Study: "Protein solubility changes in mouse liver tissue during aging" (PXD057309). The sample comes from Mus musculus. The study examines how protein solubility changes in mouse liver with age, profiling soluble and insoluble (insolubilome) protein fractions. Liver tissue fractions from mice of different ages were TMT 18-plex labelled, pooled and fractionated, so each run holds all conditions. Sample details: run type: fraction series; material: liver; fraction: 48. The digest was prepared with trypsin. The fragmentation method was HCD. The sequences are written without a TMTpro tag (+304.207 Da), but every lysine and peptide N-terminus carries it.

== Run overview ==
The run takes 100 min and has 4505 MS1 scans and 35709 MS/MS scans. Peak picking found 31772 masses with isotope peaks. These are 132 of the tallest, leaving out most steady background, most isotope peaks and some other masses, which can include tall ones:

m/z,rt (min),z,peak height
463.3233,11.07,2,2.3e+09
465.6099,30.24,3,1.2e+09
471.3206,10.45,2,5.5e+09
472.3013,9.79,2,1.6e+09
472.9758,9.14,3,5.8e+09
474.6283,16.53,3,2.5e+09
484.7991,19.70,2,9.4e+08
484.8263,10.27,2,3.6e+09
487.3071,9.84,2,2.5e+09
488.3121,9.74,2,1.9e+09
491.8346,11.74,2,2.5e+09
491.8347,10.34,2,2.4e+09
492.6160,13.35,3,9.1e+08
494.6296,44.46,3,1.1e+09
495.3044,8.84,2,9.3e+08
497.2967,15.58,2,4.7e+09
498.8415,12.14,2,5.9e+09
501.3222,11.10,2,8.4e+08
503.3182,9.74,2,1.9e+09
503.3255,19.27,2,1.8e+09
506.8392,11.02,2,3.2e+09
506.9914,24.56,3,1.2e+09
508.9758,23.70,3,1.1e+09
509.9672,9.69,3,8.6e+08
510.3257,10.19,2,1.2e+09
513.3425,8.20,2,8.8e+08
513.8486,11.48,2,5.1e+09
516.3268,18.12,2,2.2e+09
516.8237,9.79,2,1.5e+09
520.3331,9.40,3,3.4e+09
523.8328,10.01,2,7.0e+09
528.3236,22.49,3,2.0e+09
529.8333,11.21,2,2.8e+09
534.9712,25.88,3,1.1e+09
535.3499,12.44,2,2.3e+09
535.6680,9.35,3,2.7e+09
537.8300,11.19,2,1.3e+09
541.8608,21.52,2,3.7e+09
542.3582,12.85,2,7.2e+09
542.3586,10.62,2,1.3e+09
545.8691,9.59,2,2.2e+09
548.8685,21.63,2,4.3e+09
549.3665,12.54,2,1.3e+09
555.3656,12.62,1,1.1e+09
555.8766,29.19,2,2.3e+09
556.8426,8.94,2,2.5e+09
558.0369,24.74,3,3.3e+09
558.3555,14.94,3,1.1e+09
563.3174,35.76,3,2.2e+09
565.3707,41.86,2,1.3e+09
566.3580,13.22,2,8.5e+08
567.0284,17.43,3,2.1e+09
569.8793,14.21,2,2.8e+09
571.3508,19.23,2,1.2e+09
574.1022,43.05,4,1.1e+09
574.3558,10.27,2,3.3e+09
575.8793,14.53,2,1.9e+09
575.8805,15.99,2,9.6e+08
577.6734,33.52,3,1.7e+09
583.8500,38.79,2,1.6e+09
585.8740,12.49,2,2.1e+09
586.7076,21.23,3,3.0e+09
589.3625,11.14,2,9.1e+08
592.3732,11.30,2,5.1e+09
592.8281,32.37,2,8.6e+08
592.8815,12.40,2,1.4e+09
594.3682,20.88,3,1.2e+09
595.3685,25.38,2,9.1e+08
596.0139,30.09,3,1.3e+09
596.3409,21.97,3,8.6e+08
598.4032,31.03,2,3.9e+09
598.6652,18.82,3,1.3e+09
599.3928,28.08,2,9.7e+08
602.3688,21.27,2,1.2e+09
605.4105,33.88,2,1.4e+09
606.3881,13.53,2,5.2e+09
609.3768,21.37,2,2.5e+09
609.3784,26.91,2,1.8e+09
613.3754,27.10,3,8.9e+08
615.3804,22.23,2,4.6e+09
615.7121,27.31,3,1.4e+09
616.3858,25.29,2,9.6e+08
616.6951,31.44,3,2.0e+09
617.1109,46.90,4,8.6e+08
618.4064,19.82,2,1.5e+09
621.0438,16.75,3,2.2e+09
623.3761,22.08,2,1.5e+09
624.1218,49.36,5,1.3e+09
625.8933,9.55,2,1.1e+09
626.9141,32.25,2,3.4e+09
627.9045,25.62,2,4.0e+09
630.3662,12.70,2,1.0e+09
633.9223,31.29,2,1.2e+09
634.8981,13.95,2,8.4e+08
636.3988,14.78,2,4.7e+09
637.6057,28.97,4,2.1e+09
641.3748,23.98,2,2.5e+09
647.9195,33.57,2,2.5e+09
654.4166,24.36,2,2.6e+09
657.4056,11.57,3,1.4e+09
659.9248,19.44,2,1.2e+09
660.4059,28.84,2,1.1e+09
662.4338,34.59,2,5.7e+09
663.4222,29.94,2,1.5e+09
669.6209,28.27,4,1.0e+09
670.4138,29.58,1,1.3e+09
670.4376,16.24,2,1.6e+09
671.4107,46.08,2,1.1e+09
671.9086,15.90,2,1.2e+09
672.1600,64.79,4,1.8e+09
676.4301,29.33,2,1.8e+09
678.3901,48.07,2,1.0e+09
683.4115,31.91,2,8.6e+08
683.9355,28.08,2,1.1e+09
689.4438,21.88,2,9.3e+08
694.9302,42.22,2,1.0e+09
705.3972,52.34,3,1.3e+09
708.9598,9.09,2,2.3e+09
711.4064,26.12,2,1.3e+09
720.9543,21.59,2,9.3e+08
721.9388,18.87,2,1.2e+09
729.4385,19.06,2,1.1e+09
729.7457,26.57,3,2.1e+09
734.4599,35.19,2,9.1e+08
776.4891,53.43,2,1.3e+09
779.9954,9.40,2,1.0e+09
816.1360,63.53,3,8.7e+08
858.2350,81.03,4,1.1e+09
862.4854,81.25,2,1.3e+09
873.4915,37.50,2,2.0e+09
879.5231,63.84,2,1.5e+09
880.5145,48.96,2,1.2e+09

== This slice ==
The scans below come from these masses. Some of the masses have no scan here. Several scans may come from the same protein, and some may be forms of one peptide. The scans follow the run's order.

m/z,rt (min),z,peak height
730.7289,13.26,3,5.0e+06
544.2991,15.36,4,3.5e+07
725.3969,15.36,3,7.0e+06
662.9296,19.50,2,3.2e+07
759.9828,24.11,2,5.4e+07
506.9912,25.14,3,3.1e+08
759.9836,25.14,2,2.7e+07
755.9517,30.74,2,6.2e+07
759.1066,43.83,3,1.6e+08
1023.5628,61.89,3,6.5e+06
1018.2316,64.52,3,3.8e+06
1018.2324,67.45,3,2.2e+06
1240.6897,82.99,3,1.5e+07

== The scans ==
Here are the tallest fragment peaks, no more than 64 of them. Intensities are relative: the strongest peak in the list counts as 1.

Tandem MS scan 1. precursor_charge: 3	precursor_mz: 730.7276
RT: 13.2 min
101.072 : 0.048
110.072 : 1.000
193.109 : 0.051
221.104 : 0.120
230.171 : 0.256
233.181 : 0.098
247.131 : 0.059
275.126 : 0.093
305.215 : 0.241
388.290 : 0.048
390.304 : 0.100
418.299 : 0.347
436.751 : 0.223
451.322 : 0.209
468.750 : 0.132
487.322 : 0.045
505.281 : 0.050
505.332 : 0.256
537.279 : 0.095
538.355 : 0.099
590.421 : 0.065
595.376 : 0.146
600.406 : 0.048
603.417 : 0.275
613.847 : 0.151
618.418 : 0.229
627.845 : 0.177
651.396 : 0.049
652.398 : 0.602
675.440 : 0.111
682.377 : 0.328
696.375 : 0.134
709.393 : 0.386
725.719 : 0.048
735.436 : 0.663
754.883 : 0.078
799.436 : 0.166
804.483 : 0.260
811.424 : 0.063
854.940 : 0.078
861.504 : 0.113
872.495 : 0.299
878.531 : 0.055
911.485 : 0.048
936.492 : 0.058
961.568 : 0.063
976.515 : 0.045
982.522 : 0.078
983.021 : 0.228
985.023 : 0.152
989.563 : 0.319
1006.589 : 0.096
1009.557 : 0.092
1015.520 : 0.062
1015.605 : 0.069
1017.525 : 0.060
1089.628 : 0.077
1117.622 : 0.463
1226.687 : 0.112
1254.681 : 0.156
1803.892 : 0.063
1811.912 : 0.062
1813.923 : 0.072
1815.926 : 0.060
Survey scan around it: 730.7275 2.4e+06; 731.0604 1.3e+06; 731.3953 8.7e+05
Top hit: LSIGEGQQHHM(+15.99)GGSK
Conf.: 99%
Other candidates: n/a
Peak assignments:
m/z 101.072: imm(Q)
m/z 110.072: imm(H)
m/z 247.131: int. HH-CO
m/z 275.126: int. HH
m/z 305.215: cleaved tag
m/z 390.304: a1
m/z 418.299: b1
m/z 436.751: y6-CH4SO²⁺
m/z 451.322: y1
m/z 468.750: y6²⁺
m/z 487.322: b2-H2O
m/z 505.281: y7-CH4SO²⁺
m/z 505.332: b2
m/z 537.279: y7²⁺
m/z 538.355: y2
m/z 590.421: a3
m/z 595.376: y3
m/z 600.406: b3-H2O
m/z 618.418: b3
m/z 627.845: b9²⁺
m/z 652.398: y4
m/z 675.440: b4
m/z 696.375: b10²⁺
m/z 709.393: precursor-CH4SO³⁺
m/z 735.436: y5-CH4SO
m/z 799.436: y5
m/z 804.483: b5
m/z 861.504: b6
m/z 872.495: y6-CH4SO
m/z 936.492: y6
m/z 961.568: a7
m/z 989.563: b7
m/z 1009.557: y7-CH4SO
m/z 1089.628: a8
m/z 1117.622: b8
m/z 1226.687: a9
m/z 1254.681: b9

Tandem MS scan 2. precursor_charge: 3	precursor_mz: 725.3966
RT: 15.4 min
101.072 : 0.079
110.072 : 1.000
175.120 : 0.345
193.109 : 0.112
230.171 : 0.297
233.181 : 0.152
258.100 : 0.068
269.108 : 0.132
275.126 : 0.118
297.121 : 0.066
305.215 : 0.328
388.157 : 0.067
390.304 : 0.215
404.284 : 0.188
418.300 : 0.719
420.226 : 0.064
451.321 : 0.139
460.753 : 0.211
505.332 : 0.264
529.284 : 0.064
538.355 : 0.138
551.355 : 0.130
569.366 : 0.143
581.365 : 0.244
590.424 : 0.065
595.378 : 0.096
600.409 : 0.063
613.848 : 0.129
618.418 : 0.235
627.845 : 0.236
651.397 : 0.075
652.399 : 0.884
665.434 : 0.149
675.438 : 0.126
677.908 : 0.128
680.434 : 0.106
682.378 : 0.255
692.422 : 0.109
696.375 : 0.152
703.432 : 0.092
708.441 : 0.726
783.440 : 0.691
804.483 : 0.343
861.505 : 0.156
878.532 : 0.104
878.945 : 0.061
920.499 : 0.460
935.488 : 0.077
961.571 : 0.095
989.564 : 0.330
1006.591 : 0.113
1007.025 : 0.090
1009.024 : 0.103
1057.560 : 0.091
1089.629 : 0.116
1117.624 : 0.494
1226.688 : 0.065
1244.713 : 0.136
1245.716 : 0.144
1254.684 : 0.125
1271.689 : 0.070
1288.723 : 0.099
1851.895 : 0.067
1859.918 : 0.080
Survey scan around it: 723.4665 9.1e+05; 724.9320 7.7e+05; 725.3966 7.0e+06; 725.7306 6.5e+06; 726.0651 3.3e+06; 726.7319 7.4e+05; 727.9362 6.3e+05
Relative to scan 1, the neutral mass is about 15.99 Da lighter. The peaks in common include scan 1's b8, b9, b9²⁺, b10²⁺, y1, y2, y3 and y4. Shifted by that mass, divided by the ion's charge: scan 1's y5 to 783.440, y6 to 920.499, y6²⁺ to 460.753, y7²⁺ to 529.284.
Top hit: LSIGEGQQHHMGGSK
Conf.: 99%
Other candidates: n/a
Peak assignments:
m/z 101.072: imm(Q)
m/z 110.072: imm(H)
m/z 269.108: int. HM
m/z 275.126: int. HH
m/z 305.215: cleaved tag
m/z 390.304: a1
m/z 418.300: b1
m/z 451.321: y1
m/z 460.753: y6²⁺
m/z 505.332: b2
m/z 529.284: y7²⁺
m/z 538.355: y2
m/z 590.424: a3
m/z 595.378: y3
m/z 600.409: b3-H2O
m/z 618.418: b3
m/z 627.845: b9²⁺
m/z 652.399: y4
m/z 675.438: b4
m/z 696.375: b10²⁺
m/z 783.440: y5
m/z 804.483: b5
m/z 861.505: b6
m/z 878.945: y14²⁺
m/z 920.499: y6
m/z 961.571: a7
m/z 989.564: b7
m/z 1057.560: y7
m/z 1089.629: a8
m/z 1117.624: b8
m/z 1226.688: a9
m/z 1254.684: b9

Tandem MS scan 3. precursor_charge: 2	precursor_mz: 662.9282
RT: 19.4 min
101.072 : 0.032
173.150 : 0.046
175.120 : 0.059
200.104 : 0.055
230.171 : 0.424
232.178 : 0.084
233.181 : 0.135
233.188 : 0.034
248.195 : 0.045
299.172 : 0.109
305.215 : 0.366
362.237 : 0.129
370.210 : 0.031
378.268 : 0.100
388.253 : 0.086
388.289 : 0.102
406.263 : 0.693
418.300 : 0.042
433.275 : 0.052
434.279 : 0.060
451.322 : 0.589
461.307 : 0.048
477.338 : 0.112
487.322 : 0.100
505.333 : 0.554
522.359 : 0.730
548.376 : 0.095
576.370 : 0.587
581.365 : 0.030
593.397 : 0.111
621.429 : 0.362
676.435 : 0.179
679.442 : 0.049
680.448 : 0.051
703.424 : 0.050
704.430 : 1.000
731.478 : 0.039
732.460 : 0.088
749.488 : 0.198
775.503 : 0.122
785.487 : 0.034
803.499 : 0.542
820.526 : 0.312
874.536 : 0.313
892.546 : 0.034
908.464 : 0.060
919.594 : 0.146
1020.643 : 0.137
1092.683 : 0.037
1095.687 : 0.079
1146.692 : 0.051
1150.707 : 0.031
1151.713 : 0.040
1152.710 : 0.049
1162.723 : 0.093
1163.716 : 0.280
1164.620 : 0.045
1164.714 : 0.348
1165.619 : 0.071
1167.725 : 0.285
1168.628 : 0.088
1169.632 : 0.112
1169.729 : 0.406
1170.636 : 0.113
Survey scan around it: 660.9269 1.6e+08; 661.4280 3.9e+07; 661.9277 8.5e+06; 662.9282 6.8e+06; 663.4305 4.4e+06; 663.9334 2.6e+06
Top hit: TVAQVAK
Conf.: 99%
Other candidates: n/a
Peak assignments:
m/z 101.072: imm(Q)
m/z 200.104: int. AQ
m/z 299.172: int. VAQ
m/z 305.215: cleaved tag
m/z 370.210: int. AQVA
m/z 378.268: a1
m/z 406.263: b1
m/z 451.322: y1
m/z 477.338: a2
m/z 487.322: b2-H2O
m/z 505.333: b2
m/z 522.359: y2
m/z 548.376: a3
m/z 576.370: b3
m/z 621.429: y3
m/z 676.435: a4
m/z 704.430: b4
m/z 731.478: y4-H2O
m/z 732.460: y4-NH3
m/z 749.488: y4
m/z 775.503: a5
m/z 785.487: b5-H2O
m/z 803.499: b5
m/z 820.526: y5
m/z 874.536: b6
m/z 919.594: y6

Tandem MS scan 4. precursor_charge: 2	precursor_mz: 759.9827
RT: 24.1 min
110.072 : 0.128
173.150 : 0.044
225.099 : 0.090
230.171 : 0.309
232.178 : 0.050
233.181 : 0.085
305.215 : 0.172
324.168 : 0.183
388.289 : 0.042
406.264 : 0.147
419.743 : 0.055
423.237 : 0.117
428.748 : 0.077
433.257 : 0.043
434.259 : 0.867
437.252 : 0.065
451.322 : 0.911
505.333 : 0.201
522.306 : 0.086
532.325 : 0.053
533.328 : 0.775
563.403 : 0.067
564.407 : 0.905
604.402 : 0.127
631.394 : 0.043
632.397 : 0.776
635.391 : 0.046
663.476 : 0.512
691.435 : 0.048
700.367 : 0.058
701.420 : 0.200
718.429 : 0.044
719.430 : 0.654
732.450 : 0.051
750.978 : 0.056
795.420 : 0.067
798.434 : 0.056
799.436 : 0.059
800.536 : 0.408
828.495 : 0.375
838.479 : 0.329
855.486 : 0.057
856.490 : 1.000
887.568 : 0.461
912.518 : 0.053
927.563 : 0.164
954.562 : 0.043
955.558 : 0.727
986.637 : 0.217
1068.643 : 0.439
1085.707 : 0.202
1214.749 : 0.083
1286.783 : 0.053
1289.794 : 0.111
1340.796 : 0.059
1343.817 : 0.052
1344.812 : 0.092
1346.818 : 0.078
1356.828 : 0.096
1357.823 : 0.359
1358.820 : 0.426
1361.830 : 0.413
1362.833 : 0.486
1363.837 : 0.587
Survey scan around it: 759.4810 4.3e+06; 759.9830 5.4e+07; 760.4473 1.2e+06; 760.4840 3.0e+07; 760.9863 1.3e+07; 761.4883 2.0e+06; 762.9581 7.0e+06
Top hit: EVVSHVIK
Conf.: 99%
Other candidates: n/a
Peak assignments:
m/z 110.072: imm(H)
m/z 225.099: int. SH
m/z 305.215: cleaved tag
m/z 324.168: int. VSH
m/z 406.264: a1
m/z 419.743: b5-H2O²⁺
m/z 423.237: int. VVSH
m/z 428.748: b5²⁺
m/z 434.259: b1
m/z 437.252: int. SHVI
m/z 451.322: y1
m/z 505.333: a2
m/z 533.328: b2
m/z 564.407: y2
m/z 604.402: a3
m/z 632.397: b3
m/z 663.476: y3
m/z 691.435: a4
m/z 701.420: b4-H2O
m/z 719.430: b4
m/z 750.978: precursor-H2O²⁺
m/z 800.536: y4
m/z 828.495: a5
m/z 838.479: b5-H2O
m/z 856.490: b5
m/z 887.568: y5
m/z 927.563: a6
m/z 955.558: b6
m/z 986.637: y6
m/z 1068.643: b7
m/z 1085.707: y7

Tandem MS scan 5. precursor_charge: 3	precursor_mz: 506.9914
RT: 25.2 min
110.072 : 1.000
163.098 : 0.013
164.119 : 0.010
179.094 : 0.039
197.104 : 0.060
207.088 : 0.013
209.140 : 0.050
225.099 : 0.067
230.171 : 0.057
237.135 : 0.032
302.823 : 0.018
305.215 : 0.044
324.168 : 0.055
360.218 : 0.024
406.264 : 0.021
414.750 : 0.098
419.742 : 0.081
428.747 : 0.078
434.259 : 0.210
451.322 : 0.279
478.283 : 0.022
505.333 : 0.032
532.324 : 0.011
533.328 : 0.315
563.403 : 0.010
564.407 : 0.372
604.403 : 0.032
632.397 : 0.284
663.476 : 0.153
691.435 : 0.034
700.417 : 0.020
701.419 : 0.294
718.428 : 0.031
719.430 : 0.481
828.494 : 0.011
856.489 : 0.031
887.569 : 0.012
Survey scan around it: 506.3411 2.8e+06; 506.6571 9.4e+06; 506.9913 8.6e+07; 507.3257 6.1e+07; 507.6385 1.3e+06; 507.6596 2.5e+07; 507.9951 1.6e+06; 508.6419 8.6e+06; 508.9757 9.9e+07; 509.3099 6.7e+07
The same neutral mass as scan 4, in a different charge state. Shared peaks include scan 4's b3, b4, b5, b5²⁺, y1, y2, y3 and y5.
Top hit: EVVSHVIK
Conf.: 99%
Other candidates: n/a
Peak assignments:
m/z 110.072: imm(H)
m/z 197.104: int. SH-CO
m/z 207.088: int. SH-H2O
m/z 209.140: int. HV-CO
m/z 225.099: int. SH
m/z 237.135: int. HV
m/z 305.215: cleaved tag
m/z 324.168: int. VSH
m/z 406.264: a1
m/z 419.742: b5-H2O²⁺
m/z 428.747: b5²⁺
m/z 434.259: b1
m/z 451.322: y1
m/z 478.283: b6²⁺
m/z 505.333: a2
m/z 533.328: b2
m/z 564.407: y2
m/z 604.403: a3
m/z 632.397: b3
m/z 663.476: y3
m/z 691.435: a4
m/z 701.419: b4-H2O
m/z 719.430: b4
m/z 828.494: a5
m/z 856.489: b5
m/z 887.569: y5

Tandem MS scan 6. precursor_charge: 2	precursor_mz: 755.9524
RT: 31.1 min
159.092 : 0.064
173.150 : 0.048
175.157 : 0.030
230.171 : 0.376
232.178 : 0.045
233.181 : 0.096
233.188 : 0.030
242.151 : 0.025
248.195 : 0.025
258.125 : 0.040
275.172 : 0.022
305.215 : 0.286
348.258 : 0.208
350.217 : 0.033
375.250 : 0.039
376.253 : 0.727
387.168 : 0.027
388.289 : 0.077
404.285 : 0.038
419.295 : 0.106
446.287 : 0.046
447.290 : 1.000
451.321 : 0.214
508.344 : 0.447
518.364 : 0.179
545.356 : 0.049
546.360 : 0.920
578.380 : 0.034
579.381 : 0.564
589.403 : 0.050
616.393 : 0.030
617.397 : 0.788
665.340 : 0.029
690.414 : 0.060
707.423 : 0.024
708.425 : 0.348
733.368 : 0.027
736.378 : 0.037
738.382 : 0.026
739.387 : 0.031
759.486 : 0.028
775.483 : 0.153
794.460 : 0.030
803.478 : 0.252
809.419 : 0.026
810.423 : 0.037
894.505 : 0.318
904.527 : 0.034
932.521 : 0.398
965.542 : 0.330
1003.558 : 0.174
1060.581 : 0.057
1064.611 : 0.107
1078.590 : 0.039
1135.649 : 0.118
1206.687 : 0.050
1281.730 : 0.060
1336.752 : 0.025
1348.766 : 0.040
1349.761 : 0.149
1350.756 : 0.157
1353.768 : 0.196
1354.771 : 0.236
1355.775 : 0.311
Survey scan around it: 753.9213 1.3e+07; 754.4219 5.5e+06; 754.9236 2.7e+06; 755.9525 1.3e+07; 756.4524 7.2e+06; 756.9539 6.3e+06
Top hit: AAVAWEAGK
Conf.: 90%
Other candidates: n/a
Peak assignments:
m/z 159.092: imm(W)
m/z 242.151: int. AVA
m/z 258.125: int. AW
m/z 305.215: cleaved tag
m/z 348.258: a1
m/z 376.253: b1
m/z 387.168: int. AWE
m/z 419.295: a2
m/z 447.290: b2
m/z 451.321: y1
m/z 508.344: y2
m/z 518.364: a3
m/z 546.360: b3
m/z 579.381: y3
m/z 589.403: a4
m/z 617.397: b4
m/z 690.414: y4-H2O
m/z 708.425: y4
m/z 775.483: a5
m/z 803.478: b5
m/z 894.505: y5
m/z 904.527: a6
m/z 932.521: b6
m/z 965.542: y6
m/z 1003.558: b7
m/z 1060.581: b8
m/z 1064.611: y7
m/z 1135.649: y8

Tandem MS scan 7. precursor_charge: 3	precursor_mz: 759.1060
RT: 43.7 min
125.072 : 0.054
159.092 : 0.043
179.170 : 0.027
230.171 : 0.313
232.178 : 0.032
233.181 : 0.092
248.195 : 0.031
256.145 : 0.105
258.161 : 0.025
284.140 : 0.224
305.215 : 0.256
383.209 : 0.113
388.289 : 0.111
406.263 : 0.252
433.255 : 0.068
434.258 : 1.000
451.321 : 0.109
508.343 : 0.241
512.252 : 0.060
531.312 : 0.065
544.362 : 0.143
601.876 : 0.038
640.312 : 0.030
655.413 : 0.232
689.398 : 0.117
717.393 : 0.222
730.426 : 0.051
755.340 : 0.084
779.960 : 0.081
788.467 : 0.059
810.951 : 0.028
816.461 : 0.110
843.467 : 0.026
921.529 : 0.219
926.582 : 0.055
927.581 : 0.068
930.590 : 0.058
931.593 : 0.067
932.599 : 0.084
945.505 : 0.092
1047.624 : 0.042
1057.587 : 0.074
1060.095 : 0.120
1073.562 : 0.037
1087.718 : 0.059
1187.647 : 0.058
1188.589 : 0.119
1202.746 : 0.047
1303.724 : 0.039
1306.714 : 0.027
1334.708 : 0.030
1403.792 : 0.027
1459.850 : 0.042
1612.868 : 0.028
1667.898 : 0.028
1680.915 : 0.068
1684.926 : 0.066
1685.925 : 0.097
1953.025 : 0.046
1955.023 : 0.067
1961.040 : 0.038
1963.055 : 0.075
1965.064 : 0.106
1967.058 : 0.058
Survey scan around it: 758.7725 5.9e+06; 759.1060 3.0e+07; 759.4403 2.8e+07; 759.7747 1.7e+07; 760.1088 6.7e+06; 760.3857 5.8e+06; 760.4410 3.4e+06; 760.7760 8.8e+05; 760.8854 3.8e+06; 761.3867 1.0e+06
Top hit: EPWVEQDKFGK
Conf.: 99%
Other candidates: n/a
Peak assignments:
m/z 159.092: imm(W)
m/z 256.145: int. PW-CO
m/z 284.140: int. PW
m/z 305.215: cleaved tag
m/z 383.209: int. PWV
m/z 406.263: a1
m/z 434.258: b1
m/z 451.321: y1
m/z 508.343: y2
m/z 512.252: int. PWVE
m/z 531.312: b2
m/z 544.362: y4²⁺
m/z 601.876: y5²⁺
m/z 640.312: int. PWVEQ
m/z 655.413: y3
m/z 689.398: a3
m/z 717.393: b3
m/z 730.426: y7²⁺
m/z 755.340: int. PWVEQD
m/z 779.960: y8²⁺
m/z 788.467: a4
m/z 810.951: b8²⁺
m/z 816.461: b4
m/z 921.529: y10²⁺
m/z 945.505: b5
m/z 1073.562: b6
m/z 1087.718: y4
m/z 1188.589: b7
m/z 1202.746: y5
m/z 1459.850: y7

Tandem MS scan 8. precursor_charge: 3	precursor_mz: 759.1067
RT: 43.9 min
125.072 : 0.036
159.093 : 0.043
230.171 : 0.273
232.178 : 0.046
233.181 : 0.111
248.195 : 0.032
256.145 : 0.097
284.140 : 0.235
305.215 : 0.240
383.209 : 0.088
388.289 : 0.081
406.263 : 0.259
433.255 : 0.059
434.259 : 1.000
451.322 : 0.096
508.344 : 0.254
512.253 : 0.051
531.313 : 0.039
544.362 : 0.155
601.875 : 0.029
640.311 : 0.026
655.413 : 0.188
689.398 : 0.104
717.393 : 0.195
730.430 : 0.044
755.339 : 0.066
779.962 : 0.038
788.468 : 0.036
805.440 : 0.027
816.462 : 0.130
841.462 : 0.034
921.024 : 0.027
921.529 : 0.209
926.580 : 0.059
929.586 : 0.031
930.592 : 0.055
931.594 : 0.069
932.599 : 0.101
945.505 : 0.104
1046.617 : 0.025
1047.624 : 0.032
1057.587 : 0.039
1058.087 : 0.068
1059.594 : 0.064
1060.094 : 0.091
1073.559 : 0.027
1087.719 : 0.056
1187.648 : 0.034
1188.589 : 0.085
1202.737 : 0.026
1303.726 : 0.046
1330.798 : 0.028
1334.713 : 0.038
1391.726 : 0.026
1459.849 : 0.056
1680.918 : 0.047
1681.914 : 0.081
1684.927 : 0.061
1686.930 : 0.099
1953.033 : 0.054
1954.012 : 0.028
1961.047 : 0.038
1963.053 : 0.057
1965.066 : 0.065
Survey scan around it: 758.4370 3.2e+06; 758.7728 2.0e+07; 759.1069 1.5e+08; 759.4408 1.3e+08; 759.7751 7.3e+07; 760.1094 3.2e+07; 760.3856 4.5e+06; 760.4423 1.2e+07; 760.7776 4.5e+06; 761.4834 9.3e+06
The same precursor as scan 7 and at about the same time. Shared peaks include scan 7's y4, y4²⁺, y5, y5²⁺, y7, y7²⁺, y8²⁺ and y10²⁺.
Top hit: EPWVEQDKFGK
Conf.: 99%
Other candidates: n/a
Peak assignments:
m/z 159.093: imm(W)
m/z 256.145: int. PW-CO
m/z 284.140: int. PW
m/z 305.215: cleaved tag
m/z 383.209: int. PWV
m/z 406.263: a1
m/z 434.259: b1
m/z 451.322: y1
m/z 508.344: y2
m/z 512.253: int. PWVE
m/z 531.313: b2
m/z 544.362: y4²⁺
m/z 601.875: y5²⁺
m/z 640.311: int. PWVEQ
m/z 655.413: y3
m/z 689.398: a3
m/z 717.393: b3
m/z 730.430: y7²⁺
m/z 755.339: int. PWVEQD
m/z 779.962: y8²⁺
m/z 788.468: a4
m/z 805.440: int. EQDK
m/z 816.462: b4
m/z 921.529: y10²⁺
m/z 945.505: b5
m/z 1073.559: b6
m/z 1087.719: y4
m/z 1188.589: b7
m/z 1202.737: y5
m/z 1330.798: y6
m/z 1459.849: y7

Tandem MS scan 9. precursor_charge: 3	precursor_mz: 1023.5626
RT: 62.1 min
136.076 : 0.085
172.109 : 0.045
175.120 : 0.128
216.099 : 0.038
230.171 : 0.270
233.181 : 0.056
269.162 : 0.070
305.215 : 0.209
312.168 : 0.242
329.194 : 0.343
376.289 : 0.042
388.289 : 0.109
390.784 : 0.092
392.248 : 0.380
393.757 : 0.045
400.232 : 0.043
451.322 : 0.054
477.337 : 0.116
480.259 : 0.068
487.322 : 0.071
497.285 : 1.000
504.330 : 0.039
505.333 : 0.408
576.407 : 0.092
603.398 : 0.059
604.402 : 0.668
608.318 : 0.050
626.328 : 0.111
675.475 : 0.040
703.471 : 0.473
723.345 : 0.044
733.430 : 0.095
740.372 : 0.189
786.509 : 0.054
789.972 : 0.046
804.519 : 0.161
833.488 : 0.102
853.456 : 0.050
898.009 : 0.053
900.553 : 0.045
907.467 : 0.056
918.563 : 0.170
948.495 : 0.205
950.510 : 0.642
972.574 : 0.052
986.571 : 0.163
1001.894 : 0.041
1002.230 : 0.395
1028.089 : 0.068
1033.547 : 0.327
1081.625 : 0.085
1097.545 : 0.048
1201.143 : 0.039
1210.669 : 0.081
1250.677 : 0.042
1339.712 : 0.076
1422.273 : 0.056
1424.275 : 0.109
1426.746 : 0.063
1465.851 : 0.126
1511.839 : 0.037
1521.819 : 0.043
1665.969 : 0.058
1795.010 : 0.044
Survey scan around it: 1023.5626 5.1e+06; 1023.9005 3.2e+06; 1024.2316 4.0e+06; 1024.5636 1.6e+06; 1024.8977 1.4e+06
Top hit: SIVVTNYEESIKM(+15.99)PINEPAPGR
Conf.: 99%
Other candidates: n/a
Peak assignments:
m/z 136.076: imm(Y)
m/z 175.120: y1
m/z 216.099: int. TN
m/z 305.215: cleaved tag
m/z 312.168: y3-NH3
m/z 329.194: y3
m/z 392.248: b1
m/z 400.232: y4
m/z 477.337: a2
m/z 480.259: y5-NH3
m/z 487.322: b2-H2O
m/z 497.285: y5
m/z 505.333: b2
m/z 576.407: a3
m/z 604.402: b3
m/z 608.318: y6-H2O
m/z 626.328: y6
m/z 675.475: a4
m/z 703.471: b4
m/z 723.345: y7-NH3
m/z 740.372: y7
m/z 786.509: b5-H2O
m/z 804.519: b5
m/z 853.456: y8
m/z 900.553: b6-H2O
m/z 918.563: b6
m/z 950.510: y9
m/z 986.571: b12²⁺
m/z 1002.230: precursor-CH4SO³⁺
m/z 1033.547: y10-CH4SO
m/z 1081.625: b7
m/z 1097.545: y10
m/z 1210.669: b8
m/z 1339.712: b9
m/z 1426.746: b10
m/z 1465.851: y11-CH4SO
m/z 1511.839: y11-H2O
m/z 1521.819: b11-H2O
m/z 1665.969: y13-CH4SO
m/z 1795.010: y14-CH4SO

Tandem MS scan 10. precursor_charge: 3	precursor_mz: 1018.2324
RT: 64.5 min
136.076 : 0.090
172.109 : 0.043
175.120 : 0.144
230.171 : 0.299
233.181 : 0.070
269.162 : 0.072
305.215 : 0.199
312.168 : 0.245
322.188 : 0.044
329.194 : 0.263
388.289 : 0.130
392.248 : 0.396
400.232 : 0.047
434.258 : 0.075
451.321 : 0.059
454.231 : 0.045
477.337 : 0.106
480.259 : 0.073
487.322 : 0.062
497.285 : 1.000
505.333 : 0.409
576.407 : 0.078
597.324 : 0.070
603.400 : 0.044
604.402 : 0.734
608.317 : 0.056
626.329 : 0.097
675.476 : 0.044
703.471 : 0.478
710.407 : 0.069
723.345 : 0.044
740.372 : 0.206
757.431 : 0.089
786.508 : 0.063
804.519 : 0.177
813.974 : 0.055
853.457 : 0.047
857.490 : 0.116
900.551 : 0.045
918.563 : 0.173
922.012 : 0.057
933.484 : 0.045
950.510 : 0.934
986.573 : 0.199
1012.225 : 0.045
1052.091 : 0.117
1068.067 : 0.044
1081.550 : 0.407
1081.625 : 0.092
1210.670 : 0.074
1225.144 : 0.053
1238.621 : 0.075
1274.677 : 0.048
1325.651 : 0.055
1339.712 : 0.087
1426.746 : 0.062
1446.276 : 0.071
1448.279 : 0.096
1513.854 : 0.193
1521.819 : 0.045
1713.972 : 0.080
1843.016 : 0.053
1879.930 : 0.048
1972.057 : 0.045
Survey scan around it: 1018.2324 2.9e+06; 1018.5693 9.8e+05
Relative to scan 9, the neutral mass is about 15.99 Da lighter. The peaks in common include scan 9's y1, y3, y4, y5, y6, y7, y8 and y9. Shifted by that mass: that scan's y10 to 1081.550.
Top hit: SIVVTNYEESIKMPINEPAPGR
Conf.: 99%
Other candidates: n/a
Peak assignments:
m/z 136.076: imm(Y)
m/z 175.120: y1
m/z 305.215: cleaved tag
m/z 312.168: y3-NH3
m/z 329.194: y3
m/z 392.248: b1
m/z 400.232: y4
m/z 454.231: int. PINE
m/z 477.337: a2
m/z 480.259: y5-NH3
m/z 487.322: b2-H2O
m/z 497.285: y5
m/z 505.333: b2
m/z 576.407: a3
m/z 604.402: b3
m/z 608.317: y6-H2O
m/z 626.329: y6
m/z 675.476: a4
m/z 703.471: b4
m/z 723.345: y7-NH3
m/z 740.372: y7
m/z 757.431: y11²⁺
m/z 786.508: b5-H2O
m/z 804.519: b5
m/z 813.974: y12²⁺
m/z 853.457: y8
m/z 857.490: y13²⁺
m/z 900.551: b6-H2O
m/z 918.563: b6
m/z 922.012: y14²⁺
m/z 933.484: y9-NH3
m/z 950.510: y9
m/z 986.573: b12²⁺
m/z 1012.225: precursor-H2O³⁺
m/z 1052.091: b13²⁺
m/z 1068.067: y16²⁺
m/z 1081.550: y10
m/z 1081.625: b7
m/z 1210.670: b8
m/z 1225.144: y19²⁺
m/z 1274.677: y20²⁺
m/z 1339.712: b9
m/z 1426.746: b10
m/z 1513.854: y11
m/z 1521.819: b11-H2O
m/z 1713.972: y13
m/z 1843.016: y14
m/z 1972.057: y15

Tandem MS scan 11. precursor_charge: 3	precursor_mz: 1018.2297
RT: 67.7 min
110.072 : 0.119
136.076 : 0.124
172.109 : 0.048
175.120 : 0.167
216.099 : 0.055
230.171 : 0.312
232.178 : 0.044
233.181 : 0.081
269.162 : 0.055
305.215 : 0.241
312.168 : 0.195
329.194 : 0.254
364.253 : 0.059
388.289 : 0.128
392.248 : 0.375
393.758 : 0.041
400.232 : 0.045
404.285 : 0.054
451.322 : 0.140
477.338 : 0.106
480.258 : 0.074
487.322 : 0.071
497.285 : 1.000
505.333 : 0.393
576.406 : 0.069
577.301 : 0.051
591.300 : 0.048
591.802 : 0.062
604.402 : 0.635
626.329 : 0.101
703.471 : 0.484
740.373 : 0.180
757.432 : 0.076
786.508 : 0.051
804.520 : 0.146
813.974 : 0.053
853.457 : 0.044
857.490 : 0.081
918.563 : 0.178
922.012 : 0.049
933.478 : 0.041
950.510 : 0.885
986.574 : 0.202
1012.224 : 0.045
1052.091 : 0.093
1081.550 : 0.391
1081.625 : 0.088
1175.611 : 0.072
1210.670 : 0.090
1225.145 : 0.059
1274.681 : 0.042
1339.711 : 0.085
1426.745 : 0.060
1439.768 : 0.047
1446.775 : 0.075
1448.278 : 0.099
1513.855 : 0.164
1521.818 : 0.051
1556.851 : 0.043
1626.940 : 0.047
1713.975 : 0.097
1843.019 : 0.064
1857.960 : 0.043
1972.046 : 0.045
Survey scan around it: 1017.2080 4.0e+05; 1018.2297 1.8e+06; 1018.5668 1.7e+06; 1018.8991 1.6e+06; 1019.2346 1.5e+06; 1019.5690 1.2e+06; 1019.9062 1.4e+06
Same precursor as scan 10, but 3 min later. Recurring here: that scan's y12²⁺, y13, y13²⁺, y14, y14²⁺, y15, y19²⁺ and y20²⁺.
Top hit: SIVVTNYEESIKMPINEPAPGR
Conf.: 99%
Other candidates: n/a
Peak assignments:
m/z 136.076: imm(Y)
m/z 175.120: y1
m/z 216.099: int. TN
m/z 305.215: cleaved tag
m/z 312.168: y3-NH3
m/z 329.194: y3
m/z 364.253: a1
m/z 392.248: b1
m/z 400.232: y4
m/z 477.338: a2
m/z 480.258: y5-NH3
m/z 487.322: b2-H2O
m/z 497.285: y5
m/z 505.333: b2
m/z 576.406: a3
m/z 604.402: b3
m/z 626.329: y6
m/z 703.471: b4
m/z 740.373: y7
m/z 757.432: y11²⁺
m/z 786.508: b5-H2O
m/z 804.520: b5
m/z 813.974: y12²⁺
m/z 853.457: y8
m/z 857.490: y13²⁺
m/z 918.563: b6
m/z 922.012: y14²⁺
m/z 933.478: y9-NH3
m/z 950.510: y9
m/z 986.574: b12²⁺
m/z 1012.224: precursor-H2O³⁺
m/z 1052.091: b13²⁺
m/z 1081.550: y10
m/z 1081.625: b7
m/z 1175.611: y18²⁺
m/z 1210.670: b8
m/z 1225.145: y19²⁺
m/z 1274.681: y20²⁺
m/z 1339.711: b9
m/z 1426.745: b10
m/z 1513.855: y11
m/z 1521.818: b11-H2O
m/z 1626.940: y12
m/z 1713.975: y13
m/z 1843.019: y14
m/z 1972.046: y15

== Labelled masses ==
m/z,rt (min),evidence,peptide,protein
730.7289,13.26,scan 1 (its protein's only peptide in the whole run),LSIGEGQQHHM(+15.99)GGSK,Fgg (rests on one peptide)
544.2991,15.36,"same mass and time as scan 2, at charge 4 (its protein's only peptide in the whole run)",LSIGEGQQHHMGGSK,Fgg (rests on one peptide)
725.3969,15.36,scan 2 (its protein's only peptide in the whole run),LSIGEGQQHHMGGSK,Fgg (rests on one peptide)
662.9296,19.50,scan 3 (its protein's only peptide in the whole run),TVAQVAK,Chid1 (rests on one peptide)
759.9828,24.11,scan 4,EVVSHVIK,Hpd
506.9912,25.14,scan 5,EVVSHVIK,Hpd
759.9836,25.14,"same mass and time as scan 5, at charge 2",EVVSHVIK,Hpd
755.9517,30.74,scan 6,AAVAWEAGK,-
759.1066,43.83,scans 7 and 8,EPWVEQDKFGK,Hpd
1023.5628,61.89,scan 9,SIVVTNYEESIKM(+15.99)PINEPAPGR,Hpd
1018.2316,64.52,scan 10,SIVVTNYEESIKMPINEPAPGR,Hpd
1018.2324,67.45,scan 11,SIVVTNYEESIKMPINEPAPGR,Hpd
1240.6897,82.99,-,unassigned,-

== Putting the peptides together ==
- Scans 4, 5, 7, 8, 9, 10 and 11: 3 peptides of 4-hydroxyphenylpyruvate dioxygenase (Hpd, P49429). These scans cover residues 56-63, 120-130 and 226-247 of its 393 residues.